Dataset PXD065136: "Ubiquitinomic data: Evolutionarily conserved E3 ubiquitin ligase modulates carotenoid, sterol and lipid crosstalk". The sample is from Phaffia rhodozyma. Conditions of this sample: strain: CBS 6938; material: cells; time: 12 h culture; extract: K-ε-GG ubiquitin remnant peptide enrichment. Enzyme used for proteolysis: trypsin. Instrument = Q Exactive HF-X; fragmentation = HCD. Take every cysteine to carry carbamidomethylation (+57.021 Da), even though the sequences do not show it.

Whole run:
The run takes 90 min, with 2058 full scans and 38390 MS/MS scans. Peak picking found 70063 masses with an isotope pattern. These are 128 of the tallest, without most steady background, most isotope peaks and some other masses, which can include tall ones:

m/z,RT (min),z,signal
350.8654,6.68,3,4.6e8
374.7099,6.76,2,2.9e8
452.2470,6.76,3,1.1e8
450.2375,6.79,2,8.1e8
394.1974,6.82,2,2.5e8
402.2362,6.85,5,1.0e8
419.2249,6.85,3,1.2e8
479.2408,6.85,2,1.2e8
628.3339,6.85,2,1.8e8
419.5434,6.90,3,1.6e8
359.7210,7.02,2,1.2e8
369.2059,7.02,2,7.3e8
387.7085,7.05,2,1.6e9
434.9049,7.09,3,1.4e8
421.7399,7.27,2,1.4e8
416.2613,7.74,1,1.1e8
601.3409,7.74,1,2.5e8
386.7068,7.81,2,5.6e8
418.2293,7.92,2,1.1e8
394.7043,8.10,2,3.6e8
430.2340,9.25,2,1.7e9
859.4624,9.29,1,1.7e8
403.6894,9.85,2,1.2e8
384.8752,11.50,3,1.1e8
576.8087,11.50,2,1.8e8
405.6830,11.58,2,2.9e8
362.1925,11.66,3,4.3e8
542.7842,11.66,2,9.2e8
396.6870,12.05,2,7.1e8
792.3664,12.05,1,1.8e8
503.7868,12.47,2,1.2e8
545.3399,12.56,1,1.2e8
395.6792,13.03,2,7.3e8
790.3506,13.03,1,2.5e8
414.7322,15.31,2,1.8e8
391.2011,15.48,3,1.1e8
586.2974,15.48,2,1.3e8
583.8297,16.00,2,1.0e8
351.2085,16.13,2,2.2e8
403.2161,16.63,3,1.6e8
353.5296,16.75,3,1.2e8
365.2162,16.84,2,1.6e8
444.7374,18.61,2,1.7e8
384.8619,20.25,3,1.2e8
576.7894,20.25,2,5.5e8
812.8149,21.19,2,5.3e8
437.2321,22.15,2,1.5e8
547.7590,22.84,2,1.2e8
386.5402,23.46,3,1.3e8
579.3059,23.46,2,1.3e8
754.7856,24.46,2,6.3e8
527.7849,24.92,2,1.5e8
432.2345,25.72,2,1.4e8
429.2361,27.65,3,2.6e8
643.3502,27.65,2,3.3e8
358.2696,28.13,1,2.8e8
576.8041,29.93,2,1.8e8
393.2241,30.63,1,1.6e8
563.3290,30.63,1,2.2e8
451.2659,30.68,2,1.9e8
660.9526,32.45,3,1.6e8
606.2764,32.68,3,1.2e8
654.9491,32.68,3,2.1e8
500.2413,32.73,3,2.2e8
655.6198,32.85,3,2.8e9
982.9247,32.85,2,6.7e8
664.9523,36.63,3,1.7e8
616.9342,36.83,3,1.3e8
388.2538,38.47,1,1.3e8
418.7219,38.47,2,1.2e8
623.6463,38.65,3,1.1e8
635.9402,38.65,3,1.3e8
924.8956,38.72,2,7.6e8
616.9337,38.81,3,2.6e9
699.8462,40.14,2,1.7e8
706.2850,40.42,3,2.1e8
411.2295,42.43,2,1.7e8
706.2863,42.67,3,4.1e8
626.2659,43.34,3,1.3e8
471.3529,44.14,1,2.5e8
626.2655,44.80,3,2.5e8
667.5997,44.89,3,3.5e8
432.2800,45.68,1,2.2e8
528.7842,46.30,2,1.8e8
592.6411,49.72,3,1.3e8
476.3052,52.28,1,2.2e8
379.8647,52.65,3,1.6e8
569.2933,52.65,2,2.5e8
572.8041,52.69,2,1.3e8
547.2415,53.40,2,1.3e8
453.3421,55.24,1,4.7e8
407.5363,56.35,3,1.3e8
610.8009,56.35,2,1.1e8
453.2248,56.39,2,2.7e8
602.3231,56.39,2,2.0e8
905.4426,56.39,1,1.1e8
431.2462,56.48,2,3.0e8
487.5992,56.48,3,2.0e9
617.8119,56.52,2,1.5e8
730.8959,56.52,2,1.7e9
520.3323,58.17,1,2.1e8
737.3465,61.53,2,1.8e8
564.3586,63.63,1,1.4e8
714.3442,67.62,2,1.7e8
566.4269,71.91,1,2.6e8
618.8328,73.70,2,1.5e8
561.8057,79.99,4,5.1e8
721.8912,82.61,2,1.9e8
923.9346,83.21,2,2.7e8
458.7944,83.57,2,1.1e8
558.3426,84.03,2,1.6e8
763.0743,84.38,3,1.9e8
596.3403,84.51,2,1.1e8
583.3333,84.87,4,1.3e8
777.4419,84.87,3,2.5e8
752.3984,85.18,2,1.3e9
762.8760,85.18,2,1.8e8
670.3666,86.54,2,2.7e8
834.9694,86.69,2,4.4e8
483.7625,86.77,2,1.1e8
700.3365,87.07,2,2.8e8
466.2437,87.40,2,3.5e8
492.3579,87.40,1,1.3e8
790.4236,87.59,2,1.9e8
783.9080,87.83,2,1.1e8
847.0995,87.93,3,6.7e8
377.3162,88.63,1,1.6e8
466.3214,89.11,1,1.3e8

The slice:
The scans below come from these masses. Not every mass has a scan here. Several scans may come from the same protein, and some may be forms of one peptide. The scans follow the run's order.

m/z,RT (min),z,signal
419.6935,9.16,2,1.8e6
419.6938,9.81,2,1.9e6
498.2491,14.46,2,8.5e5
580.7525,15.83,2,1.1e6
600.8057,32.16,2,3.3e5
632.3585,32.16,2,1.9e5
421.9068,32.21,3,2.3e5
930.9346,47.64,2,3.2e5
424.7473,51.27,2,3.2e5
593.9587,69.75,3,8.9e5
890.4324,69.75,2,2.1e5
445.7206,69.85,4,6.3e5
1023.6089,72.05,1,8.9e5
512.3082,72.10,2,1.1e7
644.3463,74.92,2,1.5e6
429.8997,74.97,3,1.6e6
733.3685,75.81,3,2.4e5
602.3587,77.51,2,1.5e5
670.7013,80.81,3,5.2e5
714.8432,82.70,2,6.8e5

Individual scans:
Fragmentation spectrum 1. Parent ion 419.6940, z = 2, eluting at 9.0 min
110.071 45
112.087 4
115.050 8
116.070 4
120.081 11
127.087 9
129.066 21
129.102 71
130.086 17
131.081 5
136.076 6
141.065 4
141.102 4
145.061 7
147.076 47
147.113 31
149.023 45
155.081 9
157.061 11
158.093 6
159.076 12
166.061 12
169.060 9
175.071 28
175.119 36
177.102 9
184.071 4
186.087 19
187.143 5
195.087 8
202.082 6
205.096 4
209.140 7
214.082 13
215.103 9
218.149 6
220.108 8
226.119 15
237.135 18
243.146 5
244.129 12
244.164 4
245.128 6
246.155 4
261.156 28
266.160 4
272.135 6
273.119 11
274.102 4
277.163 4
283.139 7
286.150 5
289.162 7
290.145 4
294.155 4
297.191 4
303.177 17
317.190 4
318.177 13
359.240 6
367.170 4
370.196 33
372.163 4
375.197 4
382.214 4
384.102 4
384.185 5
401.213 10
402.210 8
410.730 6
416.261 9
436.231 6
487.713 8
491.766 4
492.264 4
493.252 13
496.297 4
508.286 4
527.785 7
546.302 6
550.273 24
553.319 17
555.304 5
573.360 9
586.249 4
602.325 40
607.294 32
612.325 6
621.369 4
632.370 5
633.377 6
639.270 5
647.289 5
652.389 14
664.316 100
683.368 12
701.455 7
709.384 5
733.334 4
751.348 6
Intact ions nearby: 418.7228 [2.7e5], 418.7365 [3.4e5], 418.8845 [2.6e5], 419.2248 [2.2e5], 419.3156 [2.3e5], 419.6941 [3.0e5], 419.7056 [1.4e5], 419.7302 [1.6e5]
Top hit: SSGGGGFNR (confidence 0.99)
From: ATP-dependent RNA helicase (A0A0F7SSI1, Phaffia rhodozyma)
Annotated peaks: 664.316 (y7+); 147.076 (a2+); 175.119 (y1+); 607.294 (y6+); 175.071 (b2+); 550.273 (y5+); 493.252 (y4+); 214.082 (b3-H2O+); 120.081 (imm(F)); 157.061 (b2-H2O+); 289.162 (y2+); 751.348 (y8+); 272.135 (y2-NH3+); 202.082 (internal SGG); 436.231 (y3+); 158.093 (y1-NH3+); 647.289 (y7-NH3+); 367.170 (y8-H2O++); 733.334 (y8-H2O+); 184.071 (internal SGG-H2O); 112.087 (imm(R-NH3))
Apparently also in the isolation window: HKLEIAK/2 at m/z 419.76, with 147.113 (y1+); 218.149 (y2+); 266.160 (b2+); 508.286 (b4+); 573.360 (y5+); 621.369 (b5+); 701.455 (y6+)

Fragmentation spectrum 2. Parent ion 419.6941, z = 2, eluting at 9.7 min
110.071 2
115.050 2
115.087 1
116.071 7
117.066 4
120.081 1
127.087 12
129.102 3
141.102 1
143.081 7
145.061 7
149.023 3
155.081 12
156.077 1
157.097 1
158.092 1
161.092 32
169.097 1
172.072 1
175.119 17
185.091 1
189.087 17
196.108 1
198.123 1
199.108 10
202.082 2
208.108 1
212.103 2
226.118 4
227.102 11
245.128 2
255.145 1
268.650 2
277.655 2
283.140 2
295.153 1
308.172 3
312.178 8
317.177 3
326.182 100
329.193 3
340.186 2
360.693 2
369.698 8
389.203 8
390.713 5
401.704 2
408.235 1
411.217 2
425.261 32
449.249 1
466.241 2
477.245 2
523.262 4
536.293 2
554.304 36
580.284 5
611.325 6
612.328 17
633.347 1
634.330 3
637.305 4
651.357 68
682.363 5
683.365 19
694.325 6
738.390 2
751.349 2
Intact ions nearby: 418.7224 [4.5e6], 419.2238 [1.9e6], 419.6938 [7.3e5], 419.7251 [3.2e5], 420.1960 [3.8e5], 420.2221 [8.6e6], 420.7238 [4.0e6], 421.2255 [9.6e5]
Top hit: SGGGGGGFSR (confidence 0.90)
From: ATP-dependent RNA helicase (A0A0F7SSI1, Phaffia rhodozyma)
Annotated peaks: 175.119 (y1+); 145.061 (b2+); 694.325 (y8+); 580.284 (y6+); 637.305 (y7+); 523.262 (y5+); 117.066 (a2+); 466.241 (y4+); 751.349 (y9+); 202.082 (b3+); 245.128 (y2-NH3+); 120.081 (imm(F)); 158.092 (y1-NH3+)

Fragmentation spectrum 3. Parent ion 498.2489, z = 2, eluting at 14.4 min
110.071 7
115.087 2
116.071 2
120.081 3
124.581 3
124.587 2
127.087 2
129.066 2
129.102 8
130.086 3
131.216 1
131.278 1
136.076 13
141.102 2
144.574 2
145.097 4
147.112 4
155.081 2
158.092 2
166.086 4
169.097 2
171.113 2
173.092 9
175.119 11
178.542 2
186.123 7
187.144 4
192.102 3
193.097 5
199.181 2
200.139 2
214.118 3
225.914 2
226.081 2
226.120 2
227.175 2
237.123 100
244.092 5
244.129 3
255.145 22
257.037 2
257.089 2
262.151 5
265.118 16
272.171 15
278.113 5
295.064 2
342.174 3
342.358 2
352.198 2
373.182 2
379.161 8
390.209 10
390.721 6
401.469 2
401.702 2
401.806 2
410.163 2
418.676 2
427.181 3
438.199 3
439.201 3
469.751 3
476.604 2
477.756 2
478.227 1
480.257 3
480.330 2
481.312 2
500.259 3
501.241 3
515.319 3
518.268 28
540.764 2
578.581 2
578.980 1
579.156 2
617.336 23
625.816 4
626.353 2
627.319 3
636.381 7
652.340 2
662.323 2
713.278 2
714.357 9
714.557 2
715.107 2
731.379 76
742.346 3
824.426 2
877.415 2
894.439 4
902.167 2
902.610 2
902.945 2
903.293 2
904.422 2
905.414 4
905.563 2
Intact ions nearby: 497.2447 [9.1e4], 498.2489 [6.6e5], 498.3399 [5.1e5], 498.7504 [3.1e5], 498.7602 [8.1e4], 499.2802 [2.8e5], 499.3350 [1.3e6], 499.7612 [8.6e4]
Top hit: TYNVQQSR (confidence 0.99)
From: glycogenin glucosyltransferase (A0A0F7SGF6, Phaffia rhodozyma)
Annotated peaks: 237.123 (a2+); 731.379 (y6+); 518.268 (y4+); 617.336 (y5+); 265.118 (b2+); 136.076 (imm(Y)); 175.119 (y1+); 390.209 (y3+); 714.357 (y6-NH3+); 379.161 (b3+); 186.123 (internal NV-CO); 262.151 (y2+); 278.113 (internal YN); 894.439 (y7+); 501.241 (y4-NH3+); 214.118 (internal NV); 500.259 (y4-H2O+); 342.174 (internal NVQ); 373.182 (y3-NH3+); 158.092 (y1-NH3+); 877.415 (y7-NH3+); 478.227 (b4+)

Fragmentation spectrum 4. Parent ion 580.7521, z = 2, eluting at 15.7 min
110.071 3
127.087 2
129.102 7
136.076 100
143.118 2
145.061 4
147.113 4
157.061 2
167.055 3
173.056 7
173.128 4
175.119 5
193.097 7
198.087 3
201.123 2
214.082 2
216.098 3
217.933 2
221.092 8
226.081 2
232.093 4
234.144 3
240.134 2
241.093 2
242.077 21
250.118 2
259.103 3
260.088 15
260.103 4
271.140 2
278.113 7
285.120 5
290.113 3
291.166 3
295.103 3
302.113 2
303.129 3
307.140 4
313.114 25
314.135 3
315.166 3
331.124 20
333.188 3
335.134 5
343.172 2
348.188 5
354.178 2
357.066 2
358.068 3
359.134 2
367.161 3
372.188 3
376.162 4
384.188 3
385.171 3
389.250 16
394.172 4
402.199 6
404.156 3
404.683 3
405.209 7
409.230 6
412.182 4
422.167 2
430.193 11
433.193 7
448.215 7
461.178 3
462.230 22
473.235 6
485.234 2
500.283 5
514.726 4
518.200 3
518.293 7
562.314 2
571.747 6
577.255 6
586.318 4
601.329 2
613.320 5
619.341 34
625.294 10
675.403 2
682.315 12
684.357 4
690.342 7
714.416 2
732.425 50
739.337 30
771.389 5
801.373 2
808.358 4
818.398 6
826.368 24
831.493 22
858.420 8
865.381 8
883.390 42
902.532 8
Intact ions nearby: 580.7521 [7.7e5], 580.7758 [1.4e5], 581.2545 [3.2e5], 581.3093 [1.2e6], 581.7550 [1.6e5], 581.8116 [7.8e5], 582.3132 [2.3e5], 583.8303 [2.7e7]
Top hit: GGYGSGGYGGGGSK (confidence 0.99)
From: ATP-dependent RNA helicase (A0A0F7SSI1, Phaffia rhodozyma)
Annotated peaks: 136.076 (imm(Y)); 883.390 (y11+); 739.337 (y9+); 826.368 (y10+); 462.230 (y6+); 682.315 (y8+); 625.294 (y7+); 865.381 (y11-H2O+); 221.092 (internal GY); 405.209 (y5+); 278.113 (b3+); 433.193 (y11-H2O++); 129.102 (y1-H2O+); 193.097 (internal GY-CO); 571.747 (precursor-H2O++); 335.134 (b4+); 348.188 (y4+); 394.172 (a5+); 307.140 (a4+); 514.726 (y12-H2O++); 145.061 (internal GS); 808.358 (y10-H2O+); 147.113 (y1+); 260.103 (b3-H2O+); 404.156 (b5-H2O+); 291.166 (y3+); 259.103 (internal GSGG); 234.144 (y2+); 518.200 (b7-H2O+); 461.178 (b6-H2O+); 404.683 (y10-H2O++); 250.118 (a3+); 422.167 (b5+)
Apparently also in the isolation window: SSQSSAGFPHR/2 at m/z 580.78, with 175.119 (y1+); 303.129 (b3+); 409.230 (y3+); 613.320 (y5+); 684.357 (y6+); 771.389 (y7+); 858.420 (y8+)

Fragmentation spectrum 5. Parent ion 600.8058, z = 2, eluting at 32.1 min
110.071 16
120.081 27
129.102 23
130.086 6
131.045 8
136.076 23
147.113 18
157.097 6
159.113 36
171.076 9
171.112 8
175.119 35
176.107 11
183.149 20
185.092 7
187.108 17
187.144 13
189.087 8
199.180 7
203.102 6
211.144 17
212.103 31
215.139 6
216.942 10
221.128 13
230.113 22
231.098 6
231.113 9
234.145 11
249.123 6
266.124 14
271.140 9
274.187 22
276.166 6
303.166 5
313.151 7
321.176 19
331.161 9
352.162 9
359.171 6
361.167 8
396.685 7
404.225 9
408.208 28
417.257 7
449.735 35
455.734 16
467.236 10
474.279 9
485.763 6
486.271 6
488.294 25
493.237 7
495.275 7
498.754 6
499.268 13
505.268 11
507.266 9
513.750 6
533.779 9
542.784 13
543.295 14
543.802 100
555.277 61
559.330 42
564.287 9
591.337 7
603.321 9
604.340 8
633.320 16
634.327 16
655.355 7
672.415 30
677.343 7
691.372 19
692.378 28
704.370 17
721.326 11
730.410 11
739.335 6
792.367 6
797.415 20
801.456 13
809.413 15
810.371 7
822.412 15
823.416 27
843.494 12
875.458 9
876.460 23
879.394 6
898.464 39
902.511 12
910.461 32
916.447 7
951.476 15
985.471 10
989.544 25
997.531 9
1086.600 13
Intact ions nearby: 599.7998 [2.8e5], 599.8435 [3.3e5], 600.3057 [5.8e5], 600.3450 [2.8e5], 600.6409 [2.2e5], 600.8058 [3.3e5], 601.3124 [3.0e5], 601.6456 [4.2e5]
Top hit: FTQMSTVQTR as its M+2 isotope (confidence 0.85)
From: ATP-dependent RNA helicase (A0A0F7SSI1, Phaffia rhodozyma)
Annotated peaks: 175.119 (y1+); 692.378 (y6+ M+1); 120.081 (imm(F)); 823.416 (y7+ M+1); 691.372 (y6+); 822.412 (y7+); 221.128 (a2+); 231.113 (b2-H2O+); 404.225 (y3+); 604.340 (y5+); 359.171 (b3-H2O+); 276.166 (y2+); 249.123 (b2+); 486.271 (y4-NH3+)

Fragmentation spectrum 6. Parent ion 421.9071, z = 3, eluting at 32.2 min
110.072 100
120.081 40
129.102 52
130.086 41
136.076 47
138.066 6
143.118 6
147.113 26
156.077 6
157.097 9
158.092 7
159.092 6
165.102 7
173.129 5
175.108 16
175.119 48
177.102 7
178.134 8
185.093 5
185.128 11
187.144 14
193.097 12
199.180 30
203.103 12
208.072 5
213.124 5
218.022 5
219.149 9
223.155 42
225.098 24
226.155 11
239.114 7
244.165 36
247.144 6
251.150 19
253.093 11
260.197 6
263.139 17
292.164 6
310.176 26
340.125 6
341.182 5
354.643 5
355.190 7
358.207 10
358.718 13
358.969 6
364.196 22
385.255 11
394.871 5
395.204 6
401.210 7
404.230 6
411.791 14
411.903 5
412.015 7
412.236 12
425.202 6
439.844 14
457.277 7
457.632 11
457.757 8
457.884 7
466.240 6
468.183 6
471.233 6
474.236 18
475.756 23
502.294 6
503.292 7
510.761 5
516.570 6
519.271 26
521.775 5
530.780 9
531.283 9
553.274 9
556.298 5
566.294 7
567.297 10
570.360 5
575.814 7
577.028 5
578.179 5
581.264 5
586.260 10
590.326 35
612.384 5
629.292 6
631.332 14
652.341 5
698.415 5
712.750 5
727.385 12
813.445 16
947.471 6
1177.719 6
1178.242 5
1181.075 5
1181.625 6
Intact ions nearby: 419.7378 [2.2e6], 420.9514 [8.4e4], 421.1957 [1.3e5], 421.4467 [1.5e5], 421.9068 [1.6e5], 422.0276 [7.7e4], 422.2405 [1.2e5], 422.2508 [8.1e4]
Top hit: LISHDQLVNPK (confidence 0.99)
From: ATP-dependent RNA helicase (A0A0F7SSI1, Phaffia rhodozyma)
Annotated peaks: 110.072 (imm(H)); 129.102 (y1-H2O+); 130.086 (y1-NH3+); 244.165 (y2+); 199.180 (a2+); 147.113 (y1+); 519.271 (y9++); 475.756 (y8++); 813.445 (y7+); 226.155 (y2-H2O+); 567.297 (y10-NH3++); 358.207 (y3+); 457.277 (y4+); 566.294 (b5+); 575.814 (y10++); 340.125 (internal SHD); 468.183 (internal SHDQ); 570.360 (y5+); 341.182 (y3-NH3+); 510.761 (y9-NH3++); 698.415 (y6+)
Apparently also in the isolation window: HIGYDHSDKGFDYK/4 at m/z 421.20, with 251.150 (b2+); 310.176 (y2+); 425.202 (y3+); 471.233 (b4+); 586.260 (b5+); 629.292 (y5+)

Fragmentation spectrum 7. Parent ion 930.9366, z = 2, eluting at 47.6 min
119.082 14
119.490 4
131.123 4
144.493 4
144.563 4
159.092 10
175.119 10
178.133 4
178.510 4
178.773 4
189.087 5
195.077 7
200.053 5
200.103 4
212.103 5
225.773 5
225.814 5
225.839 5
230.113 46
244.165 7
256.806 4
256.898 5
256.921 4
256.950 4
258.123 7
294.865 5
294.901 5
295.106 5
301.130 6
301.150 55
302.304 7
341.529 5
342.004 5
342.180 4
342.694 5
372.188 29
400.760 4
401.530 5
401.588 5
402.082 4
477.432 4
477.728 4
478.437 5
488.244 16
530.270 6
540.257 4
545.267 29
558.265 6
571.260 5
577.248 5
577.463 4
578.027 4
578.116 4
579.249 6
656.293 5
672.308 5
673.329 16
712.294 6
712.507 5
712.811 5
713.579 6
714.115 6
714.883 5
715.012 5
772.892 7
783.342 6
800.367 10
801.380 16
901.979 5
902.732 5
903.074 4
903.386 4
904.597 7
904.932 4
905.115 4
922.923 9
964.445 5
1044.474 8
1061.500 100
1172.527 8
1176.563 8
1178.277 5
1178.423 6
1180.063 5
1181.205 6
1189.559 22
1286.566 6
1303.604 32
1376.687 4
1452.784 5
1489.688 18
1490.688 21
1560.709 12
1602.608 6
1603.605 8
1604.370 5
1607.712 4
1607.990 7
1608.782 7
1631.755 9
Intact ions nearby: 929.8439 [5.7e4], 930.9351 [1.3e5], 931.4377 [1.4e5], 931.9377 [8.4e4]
Top hit: TQAAWNQPYQQGPSER (confidence 0.99)
From: glycogenin glucosyltransferase (A0A0F7SGF6, Phaffia rhodozyma)
Annotated peaks: 1061.500 (y9+); 301.150 (b3+); 230.113 (b2+); 1303.604 (y11+); 372.188 (b4+); 545.267 (y5+); 1189.559 (y10+); 1490.688 (y12+ M+1); 1489.688 (y12+); 673.329 (y6+); 488.244 (y4+); 801.380 (y7+); 1560.709 (y13+); 159.092 (imm(W)); 175.119 (y1+); 800.367 (b7+); 1631.755 (y14+); 1172.527 (y10-NH3+); 1044.474 (y9-NH3+); 258.123 (internal AW); 558.265 (b5+); 301.130 (internal WN); 530.270 (a5+); 783.342 (b7-NH3+); 1286.566 (y11-NH3+); 964.445 (y8+); 212.103 (b2-H2O+); 672.308 (b6+); 656.293 (y6-NH3+); 540.257 (b5-H2O+); 200.103 (internal QA)

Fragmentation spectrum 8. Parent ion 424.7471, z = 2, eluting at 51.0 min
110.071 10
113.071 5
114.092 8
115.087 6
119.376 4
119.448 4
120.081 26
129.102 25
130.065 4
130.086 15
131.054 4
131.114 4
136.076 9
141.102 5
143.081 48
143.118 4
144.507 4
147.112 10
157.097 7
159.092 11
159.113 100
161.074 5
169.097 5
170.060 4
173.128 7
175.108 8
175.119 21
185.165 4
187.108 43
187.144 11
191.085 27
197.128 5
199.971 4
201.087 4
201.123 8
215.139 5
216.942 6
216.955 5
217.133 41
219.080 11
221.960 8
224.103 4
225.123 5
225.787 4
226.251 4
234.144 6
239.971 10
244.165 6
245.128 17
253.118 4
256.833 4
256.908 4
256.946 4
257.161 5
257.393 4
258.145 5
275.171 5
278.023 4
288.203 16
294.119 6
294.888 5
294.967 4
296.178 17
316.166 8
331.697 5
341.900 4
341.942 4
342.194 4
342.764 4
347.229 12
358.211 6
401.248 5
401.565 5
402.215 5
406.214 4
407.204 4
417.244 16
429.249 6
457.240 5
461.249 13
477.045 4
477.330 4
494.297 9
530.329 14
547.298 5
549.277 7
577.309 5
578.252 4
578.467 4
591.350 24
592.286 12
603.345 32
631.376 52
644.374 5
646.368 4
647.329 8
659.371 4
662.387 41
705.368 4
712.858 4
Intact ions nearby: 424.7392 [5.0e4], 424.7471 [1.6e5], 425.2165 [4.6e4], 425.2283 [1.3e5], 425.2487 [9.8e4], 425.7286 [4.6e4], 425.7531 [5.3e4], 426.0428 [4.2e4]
Top hit: SVAPFLSK (confidence 0.99)
From: Uncharacterized conserved protein (A0A0F7SSX2, Phaffia rhodozyma)
Annotated peaks: 159.113 (a2+); 187.108 (b2+); 662.387 (y6+); 120.081 (imm(F)); 129.102 (y1-H2O+); 591.350 (y5+); 296.178 (y5++); 130.086 (y1-NH3+); 347.229 (y3+); 147.112 (y1+); 494.297 (y4+); 316.166 (internal APF); 234.144 (y2+); 358.211 (internal PFL); 429.249 (internal APFL); 258.145 (b3+); 331.697 (y6++); 169.097 (b2-H2O+); 644.374 (y6-H2O+)

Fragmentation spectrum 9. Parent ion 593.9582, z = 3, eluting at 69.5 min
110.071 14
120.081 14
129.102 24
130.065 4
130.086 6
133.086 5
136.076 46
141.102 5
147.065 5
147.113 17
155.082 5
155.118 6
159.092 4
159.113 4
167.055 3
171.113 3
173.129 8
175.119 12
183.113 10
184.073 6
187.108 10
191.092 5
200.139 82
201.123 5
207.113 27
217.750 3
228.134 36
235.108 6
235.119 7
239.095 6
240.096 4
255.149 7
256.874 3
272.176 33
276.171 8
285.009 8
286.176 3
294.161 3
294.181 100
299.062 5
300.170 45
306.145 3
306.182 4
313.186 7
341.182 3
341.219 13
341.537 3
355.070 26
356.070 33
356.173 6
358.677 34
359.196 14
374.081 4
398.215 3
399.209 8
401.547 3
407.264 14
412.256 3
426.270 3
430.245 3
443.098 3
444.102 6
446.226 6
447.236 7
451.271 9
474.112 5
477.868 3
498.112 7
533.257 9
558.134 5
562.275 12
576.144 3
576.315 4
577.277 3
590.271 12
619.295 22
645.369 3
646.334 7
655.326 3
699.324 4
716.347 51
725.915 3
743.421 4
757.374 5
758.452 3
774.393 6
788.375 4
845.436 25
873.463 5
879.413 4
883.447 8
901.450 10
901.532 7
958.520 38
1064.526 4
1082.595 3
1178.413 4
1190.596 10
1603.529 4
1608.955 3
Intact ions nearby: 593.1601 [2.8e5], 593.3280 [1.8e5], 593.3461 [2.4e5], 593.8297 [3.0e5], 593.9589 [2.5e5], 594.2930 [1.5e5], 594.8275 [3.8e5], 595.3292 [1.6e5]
Top hit: SFAFHPTLYPGYSHR (confidence 0.99)
From: Uncharacterized conserved protein (A0A0F7SSX2, Phaffia rhodozyma)
Annotated peaks: 716.347 (y6+); 136.076 (imm(Y)); 358.677 (y6++); 207.113 (a2+); 619.295 (y5+); 120.081 (imm(F)); 110.071 (imm(H)); 175.119 (y1+); 590.271 (b5+); 562.275 (y4+); 1190.596 (y10+); 901.450 (b8+); 399.209 (y3+); 883.447 (b8-H2O+); 356.173 (internal AFH); 235.108 (b2+); 873.463 (a8+); 788.375 (b7+); 1064.526 (b9+); 879.413 (y7+); 699.324 (y6-NH3+); 306.145 (b3+); 655.326 (y11-H2O++)
Apparently also in the isolation window: NILAQLSSPDK/2 at m/z 593.33, with 147.113 (y1+); 228.134 (b2+); 341.219 (b3+); 412.256 (b4+); 446.226 (y4+); 533.257 (y5+); 845.436 (y8+); 958.520 (y9+)

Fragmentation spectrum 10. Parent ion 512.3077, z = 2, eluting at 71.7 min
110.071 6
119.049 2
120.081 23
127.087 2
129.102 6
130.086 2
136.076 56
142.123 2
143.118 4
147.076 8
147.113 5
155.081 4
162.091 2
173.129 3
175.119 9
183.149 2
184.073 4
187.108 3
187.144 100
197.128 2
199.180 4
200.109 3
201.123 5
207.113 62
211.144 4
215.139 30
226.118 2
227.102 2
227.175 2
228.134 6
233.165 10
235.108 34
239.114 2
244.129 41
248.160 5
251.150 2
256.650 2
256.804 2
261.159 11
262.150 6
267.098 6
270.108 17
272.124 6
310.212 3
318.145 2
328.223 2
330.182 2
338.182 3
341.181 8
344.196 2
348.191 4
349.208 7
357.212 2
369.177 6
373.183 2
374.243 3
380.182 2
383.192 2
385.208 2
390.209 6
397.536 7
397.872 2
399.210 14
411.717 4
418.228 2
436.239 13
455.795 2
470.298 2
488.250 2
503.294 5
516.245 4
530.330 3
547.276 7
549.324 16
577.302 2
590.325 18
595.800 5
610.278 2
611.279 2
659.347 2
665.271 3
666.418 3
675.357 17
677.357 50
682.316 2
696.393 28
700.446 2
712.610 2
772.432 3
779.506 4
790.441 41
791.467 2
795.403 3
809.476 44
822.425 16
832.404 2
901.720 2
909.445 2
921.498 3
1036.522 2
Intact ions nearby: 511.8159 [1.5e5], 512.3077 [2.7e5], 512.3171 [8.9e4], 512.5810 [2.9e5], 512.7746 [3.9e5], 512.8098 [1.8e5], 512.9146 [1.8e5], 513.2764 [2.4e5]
Top hit: TIIFLSTTK (confidence 0.99)
From: ATP-dependent RNA helicase (A0A0F7SSI1, Phaffia rhodozyma)
Annotated peaks: 187.144 (a2+); 809.476 (y7+); 215.139 (b2+); 696.393 (y6+); 120.081 (imm(F)); 549.324 (y5+); 436.239 (y4+); 349.208 (y3+); 129.102 (y1-H2O+); 147.113 (y1+); 248.160 (y2+); 374.243 (internal IIF); 310.212 (b3-H2O+); 328.223 (b3+); 791.467 (y7-H2O+); 197.128 (b2-H2O+); 130.086 (y1-NH3+); 418.228 (y4-H2O+)
Apparently also in the isolation window: SFLSSLSQR/2 at m/z 512.77, with 175.119 (y1+); 235.108 (b2+); 348.191 (b3+); 390.209 (y3+); 503.294 (y4+); 590.325 (y5+); 677.357 (y6+); 790.441 (y7+)

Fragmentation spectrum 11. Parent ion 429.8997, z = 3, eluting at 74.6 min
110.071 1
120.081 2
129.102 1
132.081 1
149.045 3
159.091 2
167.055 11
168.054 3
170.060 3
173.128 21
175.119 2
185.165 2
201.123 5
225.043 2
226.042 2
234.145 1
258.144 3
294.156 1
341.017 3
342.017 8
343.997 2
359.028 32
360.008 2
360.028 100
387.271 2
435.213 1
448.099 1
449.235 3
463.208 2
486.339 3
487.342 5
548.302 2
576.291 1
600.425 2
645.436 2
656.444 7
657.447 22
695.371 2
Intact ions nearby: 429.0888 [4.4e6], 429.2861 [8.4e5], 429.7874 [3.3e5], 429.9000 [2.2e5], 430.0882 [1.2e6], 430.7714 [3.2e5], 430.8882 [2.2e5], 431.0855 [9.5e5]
Top hit: WGVHLFVGGTSK (confidence 0.90)
From: ATP-dependent RNA helicase (A0A0F7SSI1, Phaffia rhodozyma)
Annotated peaks: 449.235 (y5+); 120.081 (imm(F)); 548.302 (y6+); 159.091 (imm(W)); 695.371 (y7+); 234.145 (y2+); 110.071 (imm(H)); 129.102 (y1-H2O+)
Apparently also in the isolation window: SLGLVVLR/2 at m/z 428.78, with 175.119 (y1+); 201.123 (b2+); 258.144 (b3+); 387.271 (y3+); 486.339 (y4+); 656.444 (y6+)

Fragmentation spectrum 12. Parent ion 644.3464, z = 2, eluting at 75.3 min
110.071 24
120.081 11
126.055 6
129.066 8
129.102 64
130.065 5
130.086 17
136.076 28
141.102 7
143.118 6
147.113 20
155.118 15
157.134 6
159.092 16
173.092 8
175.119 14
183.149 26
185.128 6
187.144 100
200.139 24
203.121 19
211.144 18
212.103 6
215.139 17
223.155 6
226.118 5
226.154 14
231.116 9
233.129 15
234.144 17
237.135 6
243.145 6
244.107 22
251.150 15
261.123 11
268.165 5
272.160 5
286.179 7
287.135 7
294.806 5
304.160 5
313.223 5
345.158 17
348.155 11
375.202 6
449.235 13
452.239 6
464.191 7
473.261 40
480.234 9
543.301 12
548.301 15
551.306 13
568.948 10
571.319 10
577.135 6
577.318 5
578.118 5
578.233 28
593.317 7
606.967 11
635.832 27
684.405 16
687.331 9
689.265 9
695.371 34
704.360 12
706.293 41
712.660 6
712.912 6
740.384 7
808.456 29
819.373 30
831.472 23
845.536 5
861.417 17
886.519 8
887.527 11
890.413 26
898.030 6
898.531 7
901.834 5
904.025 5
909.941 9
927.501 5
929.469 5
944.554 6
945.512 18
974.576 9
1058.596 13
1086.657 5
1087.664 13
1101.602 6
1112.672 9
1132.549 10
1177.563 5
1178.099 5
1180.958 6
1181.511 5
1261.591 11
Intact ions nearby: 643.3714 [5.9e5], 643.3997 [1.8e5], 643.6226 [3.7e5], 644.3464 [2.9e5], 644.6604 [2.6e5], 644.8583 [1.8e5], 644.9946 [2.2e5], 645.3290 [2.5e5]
Same neutral mass as scan 11, at another charge. Shared peaks include scan 11's y2+, y5+, y6+ and y7+.
Top hit: WGVHLFVGGTSK (confidence 0.99)
From: ATP-dependent RNA helicase (A0A0F7SSI1, Phaffia rhodozyma)
Annotated peaks: 129.102 (y1-H2O+); 473.261 (y9++); 695.371 (y7+); 808.456 (y8+); 635.832 (precursor-NH3++); 110.071 (imm(H)); 244.107 (b2+); 147.113 (y1+); 945.512 (y9+); 234.144 (y2+); 130.086 (y1-NH3+); 159.092 (imm(W)); 548.301 (y6+); 449.235 (y5+); 551.306 (y11++); 120.081 (imm(F)); 480.234 (b4+); 593.317 (b5+); 740.384 (b6+); 452.239 (a4+); 1101.602 (y11+); 927.501 (y9-H2O+)

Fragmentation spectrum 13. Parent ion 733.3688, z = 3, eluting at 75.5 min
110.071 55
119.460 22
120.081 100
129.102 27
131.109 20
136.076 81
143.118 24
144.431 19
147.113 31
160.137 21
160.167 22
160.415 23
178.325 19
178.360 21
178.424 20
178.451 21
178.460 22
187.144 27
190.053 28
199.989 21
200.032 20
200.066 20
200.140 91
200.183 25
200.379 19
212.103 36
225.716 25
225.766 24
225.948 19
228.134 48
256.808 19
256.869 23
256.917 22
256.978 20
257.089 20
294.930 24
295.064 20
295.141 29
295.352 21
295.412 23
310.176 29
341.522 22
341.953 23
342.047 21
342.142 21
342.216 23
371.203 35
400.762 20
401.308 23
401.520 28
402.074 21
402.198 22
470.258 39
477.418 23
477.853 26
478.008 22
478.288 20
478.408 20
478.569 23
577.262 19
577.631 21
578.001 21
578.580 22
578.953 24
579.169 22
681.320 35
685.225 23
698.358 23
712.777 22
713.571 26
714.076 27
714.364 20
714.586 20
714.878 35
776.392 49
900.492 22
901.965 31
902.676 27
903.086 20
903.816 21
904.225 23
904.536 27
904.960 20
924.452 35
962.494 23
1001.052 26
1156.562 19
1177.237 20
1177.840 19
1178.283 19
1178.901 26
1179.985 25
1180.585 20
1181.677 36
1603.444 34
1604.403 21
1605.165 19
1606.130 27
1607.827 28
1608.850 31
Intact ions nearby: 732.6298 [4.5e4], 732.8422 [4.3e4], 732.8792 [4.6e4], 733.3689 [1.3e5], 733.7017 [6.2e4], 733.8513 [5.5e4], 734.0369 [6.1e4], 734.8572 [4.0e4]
Top hit: NLSVHFPEPNTSVYEIHSK (confidence 0.90)
From: ATP-dependent RNA helicase (A0A0F7SSI1, Phaffia rhodozyma)
Annotated peaks: 120.081 (imm(F)); 200.140 (a2+); 136.076 (imm(Y)); 110.071 (imm(H)); 776.392 (y6+); 228.134 (b2+); 924.452 (b8+); 371.203 (y3+); 147.113 (y1+); 129.102 (y1-H2O+); 962.494 (y8+); 698.358 (b6+); 402.198 (internal NTSV)

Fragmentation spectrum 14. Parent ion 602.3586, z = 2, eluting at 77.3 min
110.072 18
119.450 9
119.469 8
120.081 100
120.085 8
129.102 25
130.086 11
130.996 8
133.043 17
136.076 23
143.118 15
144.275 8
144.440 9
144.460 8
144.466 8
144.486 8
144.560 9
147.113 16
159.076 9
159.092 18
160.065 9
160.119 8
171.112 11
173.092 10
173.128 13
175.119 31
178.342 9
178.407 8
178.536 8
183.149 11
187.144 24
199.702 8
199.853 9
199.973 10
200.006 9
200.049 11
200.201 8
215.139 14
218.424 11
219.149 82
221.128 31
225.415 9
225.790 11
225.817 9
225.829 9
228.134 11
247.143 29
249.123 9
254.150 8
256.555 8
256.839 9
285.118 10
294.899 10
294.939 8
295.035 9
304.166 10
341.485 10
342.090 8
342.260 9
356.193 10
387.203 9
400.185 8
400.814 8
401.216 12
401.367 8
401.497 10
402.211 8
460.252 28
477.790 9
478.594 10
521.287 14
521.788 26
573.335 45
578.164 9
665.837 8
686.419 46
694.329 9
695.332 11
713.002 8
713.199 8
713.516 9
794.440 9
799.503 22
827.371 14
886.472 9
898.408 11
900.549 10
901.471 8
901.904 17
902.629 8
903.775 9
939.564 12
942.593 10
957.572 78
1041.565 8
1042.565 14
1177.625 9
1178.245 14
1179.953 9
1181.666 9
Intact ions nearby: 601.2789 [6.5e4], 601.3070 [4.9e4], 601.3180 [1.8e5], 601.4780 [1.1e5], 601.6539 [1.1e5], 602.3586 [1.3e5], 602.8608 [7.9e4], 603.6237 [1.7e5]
Top hit: FVGTLIISPTR (confidence 0.99)
From: ATP-dependent RNA helicase (A0A0F7SSI1, Phaffia rhodozyma)
Annotated peaks: 120.081 (imm(F)); 219.149 (a2+); 957.572 (y9+); 686.419 (y6+); 573.335 (y5+); 175.119 (y1+); 247.143 (b2+); 460.252 (y4+); 799.503 (y7+); 939.564 (y9-H2O+); 356.193 (y3-NH3+); 900.549 (y8+); 304.166 (b3+); 387.203 (b4-H2O+)

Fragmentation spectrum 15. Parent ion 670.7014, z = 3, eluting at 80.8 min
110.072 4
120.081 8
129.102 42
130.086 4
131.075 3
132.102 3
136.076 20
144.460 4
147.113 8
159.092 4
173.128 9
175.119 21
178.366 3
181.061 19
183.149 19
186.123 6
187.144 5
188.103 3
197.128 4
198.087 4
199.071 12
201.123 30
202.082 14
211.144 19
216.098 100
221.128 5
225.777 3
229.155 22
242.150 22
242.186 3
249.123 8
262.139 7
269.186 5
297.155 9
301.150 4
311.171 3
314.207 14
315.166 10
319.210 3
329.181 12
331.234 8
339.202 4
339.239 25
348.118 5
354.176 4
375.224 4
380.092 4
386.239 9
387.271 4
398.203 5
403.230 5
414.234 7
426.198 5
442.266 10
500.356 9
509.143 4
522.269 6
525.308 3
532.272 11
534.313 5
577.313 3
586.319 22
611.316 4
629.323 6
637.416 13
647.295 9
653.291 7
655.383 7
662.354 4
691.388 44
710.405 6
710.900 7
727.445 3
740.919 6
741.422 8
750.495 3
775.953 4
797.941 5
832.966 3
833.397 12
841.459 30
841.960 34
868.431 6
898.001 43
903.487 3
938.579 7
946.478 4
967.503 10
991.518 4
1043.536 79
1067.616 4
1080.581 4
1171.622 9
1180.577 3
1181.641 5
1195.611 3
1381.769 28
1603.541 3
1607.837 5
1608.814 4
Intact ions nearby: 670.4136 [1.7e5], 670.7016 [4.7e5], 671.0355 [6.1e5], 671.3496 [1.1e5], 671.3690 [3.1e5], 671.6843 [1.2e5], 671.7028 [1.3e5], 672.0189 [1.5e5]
Top hit: SQLSNVPIKPLSVDELDR (confidence 0.99)
From: ATP-dependent RNA helicase (A0A0F7SSI1, Phaffia rhodozyma)
Annotated peaks: 216.098 (b2+); 1043.536 (y9+); 691.388 (y12++); 898.001 (y16++); 841.960 (y15++ M+1); 201.123 (internal LS); 841.459 (y15++); 1381.769 (y12+); 339.239 (internal PIK); 586.319 (y10++); 242.150 (internal QL); 175.119 (y1+); 183.149 (internal PI-CO); 211.144 (internal PI); 202.082 (internal SN); 329.181 (b3+); 833.397 (y7+); 199.071 (b2-NH3+); 532.272 (y4+); 315.166 (internal LSN); 173.128 (internal LS-CO); 647.295 (y5+); 297.155 (internal LSN-H2O); 1171.622 (y10+); 741.422 (y13++ M+1); 414.234 (internal LSNV); 522.269 (y9++); 629.323 (b6+); 740.919 (y13++); 797.941 (y14++); 398.203 (b4-H2O+); 403.230 (y3+); 197.128 (internal VP); 946.478 (y8+); 301.150 (internal SNV); 198.087 (b2-H2O+); 611.316 (b6-H2O+); 242.186 (internal IK); 188.103 (a2+); 311.171 (b3-H2O+); 577.313 (y10-H2O++)

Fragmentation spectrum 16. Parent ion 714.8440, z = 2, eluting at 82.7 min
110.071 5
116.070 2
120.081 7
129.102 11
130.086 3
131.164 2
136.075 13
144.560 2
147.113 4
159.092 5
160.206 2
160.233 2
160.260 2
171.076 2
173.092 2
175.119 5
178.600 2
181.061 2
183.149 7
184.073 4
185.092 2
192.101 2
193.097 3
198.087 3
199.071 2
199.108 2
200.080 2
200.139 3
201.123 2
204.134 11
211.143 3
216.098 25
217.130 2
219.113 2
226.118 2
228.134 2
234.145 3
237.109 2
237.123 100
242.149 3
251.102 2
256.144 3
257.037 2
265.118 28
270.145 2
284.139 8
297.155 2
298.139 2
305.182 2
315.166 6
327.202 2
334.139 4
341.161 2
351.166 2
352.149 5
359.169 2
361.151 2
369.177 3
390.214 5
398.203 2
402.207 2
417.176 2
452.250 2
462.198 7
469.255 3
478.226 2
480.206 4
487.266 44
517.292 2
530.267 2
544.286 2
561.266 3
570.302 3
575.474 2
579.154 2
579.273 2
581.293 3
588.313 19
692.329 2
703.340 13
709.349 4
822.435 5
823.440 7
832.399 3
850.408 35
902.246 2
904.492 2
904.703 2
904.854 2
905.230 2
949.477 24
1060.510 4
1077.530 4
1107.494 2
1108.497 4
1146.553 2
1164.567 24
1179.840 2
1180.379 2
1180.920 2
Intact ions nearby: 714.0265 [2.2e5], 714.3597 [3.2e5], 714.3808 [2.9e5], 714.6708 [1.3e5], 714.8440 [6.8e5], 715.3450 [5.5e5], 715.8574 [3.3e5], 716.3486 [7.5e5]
Top hit: TYSQVFDTPWGK (confidence 0.99)
From: Carbon-nitrogen hydrolase (A0A0F7SUD4, Phaffia rhodozyma)
Annotated peaks: 237.123 (a2+); 487.266 (y4+); 850.408 (y7+); 265.118 (b2+); 216.098 (internal SQ); 949.477 (y8+); 1164.567 (y10+); 588.313 (y5+); 136.075 (imm(Y)); 703.340 (y6+); 129.102 (y1-H2O+); 204.134 (y2+); 284.139 (internal PW); 120.081 (imm(F)); 462.198 (b4-H2O+); 315.166 (internal SQV); 390.214 (y3+); 159.092 (imm(W)); 352.149 (b3+); 1077.530 (y9+); 480.206 (b4+); 334.139 (b3-H2O+); 1060.510 (y9-NH3+); 147.113 (y1+); 469.255 (y4-H2O+); 561.266 (b5-H2O+); 256.144 (internal PW-CO); 130.086 (y1-NH3+); 198.087 (internal SQ-H2O); 570.302 (y5-H2O+); 832.399 (y7-H2O+); 200.139 (internal QV-CO); 579.273 (b5+); 341.161 (internal PWG); 530.267 (y9-H2O++); 199.108 (internal TP); 251.102 (internal YS); 1146.553 (y10-H2O+); 297.155 (internal SQV-H2O); 228.134 (internal QV); 478.226 (internal YSQV)
Apparently also in the isolation window: TKFNPTTSDDPIIQEFASK/3 at m/z 713.69, with 234.145 (y2+); 305.182 (y3+); 452.250 (y4+); 581.293 (y5+); 709.349 (y6+); 822.435 (y7+); 1107.494 (b10+)

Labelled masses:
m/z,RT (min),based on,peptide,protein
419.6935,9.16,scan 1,SSGGGGFNR,ATP-dependent RNA helicase (A0A0F7SSI1)
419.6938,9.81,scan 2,SGGGGGGFSR,ATP-dependent RNA helicase (A0A0F7SSI1)
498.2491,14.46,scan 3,TYNVQQSR,glycogenin glucosyltransferase (A0A0F7SGF6)
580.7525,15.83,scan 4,GGYGSGGYGGGGSK,ATP-dependent RNA helicase (A0A0F7SSI1)
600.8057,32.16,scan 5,FTQMSTVQTR as its M+2 isotope,ATP-dependent RNA helicase (A0A0F7SSI1)
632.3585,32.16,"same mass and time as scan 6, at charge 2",LISHDQLVNPK,ATP-dependent RNA helicase (A0A0F7SSI1)
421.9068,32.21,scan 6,LISHDQLVNPK,ATP-dependent RNA helicase (A0A0F7SSI1)
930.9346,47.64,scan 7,TQAAWNQPYQQGPSER,glycogenin glucosyltransferase (A0A0F7SGF6)
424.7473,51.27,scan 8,SVAPFLSK,Uncharacterized conserved protein (A0A0F7SSX2)
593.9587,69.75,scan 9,SFAFHPTLYPGYSHR,Uncharacterized conserved protein (A0A0F7SSX2)
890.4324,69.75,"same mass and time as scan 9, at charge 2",SFAFHPTLYPGYSHR,Uncharacterized conserved protein (A0A0F7SSX2)
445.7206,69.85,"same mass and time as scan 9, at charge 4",SFAFHPTLYPGYSHR,Uncharacterized conserved protein (A0A0F7SSX2)
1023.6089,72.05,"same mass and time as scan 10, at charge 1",TIIFLSTTK,ATP-dependent RNA helicase (A0A0F7SSI1)
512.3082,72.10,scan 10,TIIFLSTTK,ATP-dependent RNA helicase (A0A0F7SSI1)
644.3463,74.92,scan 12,WGVHLFVGGTSK,ATP-dependent RNA helicase (A0A0F7SSI1)
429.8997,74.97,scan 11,WGVHLFVGGTSK,ATP-dependent RNA helicase (A0A0F7SSI1)
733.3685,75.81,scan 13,NLSVHFPEPNTSVYEIHSK,ATP-dependent RNA helicase (A0A0F7SSI1)
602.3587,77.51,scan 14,FVGTLIISPTR,ATP-dependent RNA helicase (A0A0F7SSI1)
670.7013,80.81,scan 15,SQLSNVPIKPLSVDELDR,ATP-dependent RNA helicase (A0A0F7SSI1)
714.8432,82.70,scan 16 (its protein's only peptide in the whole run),TYSQVFDTPWGK,Carbon-nitrogen hydrolase (A0A0F7SUD4) (rests on one peptide)

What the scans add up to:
- Scans 1, 2, 4, 5, 6, 10, 11, 12, 13, 14 and 15: 10 peptides of ATP-dependent RNA helicase (A0A0F7SSI1, Phaffia rhodozyma). These scans cover residues 105-114, 178-188, 214-225, 357-367, 370-378, 389-407, 490-507, 621-634, 644-652 and 663-672 of its 677 residues.
- Scans 3 and 7: 2 peptides of glycogenin glucosyltransferase (A0A0F7SGF6, Phaffia rhodozyma). These scans cover residues 417-424 and 775-790 of its 1246 residues.
- Scans 8 and 9: 2 peptides of Uncharacterized conserved protein (A0A0F7SSX2, Phaffia rhodozyma). These scans cover residues 173-180 and 300-314 of its 409 residues.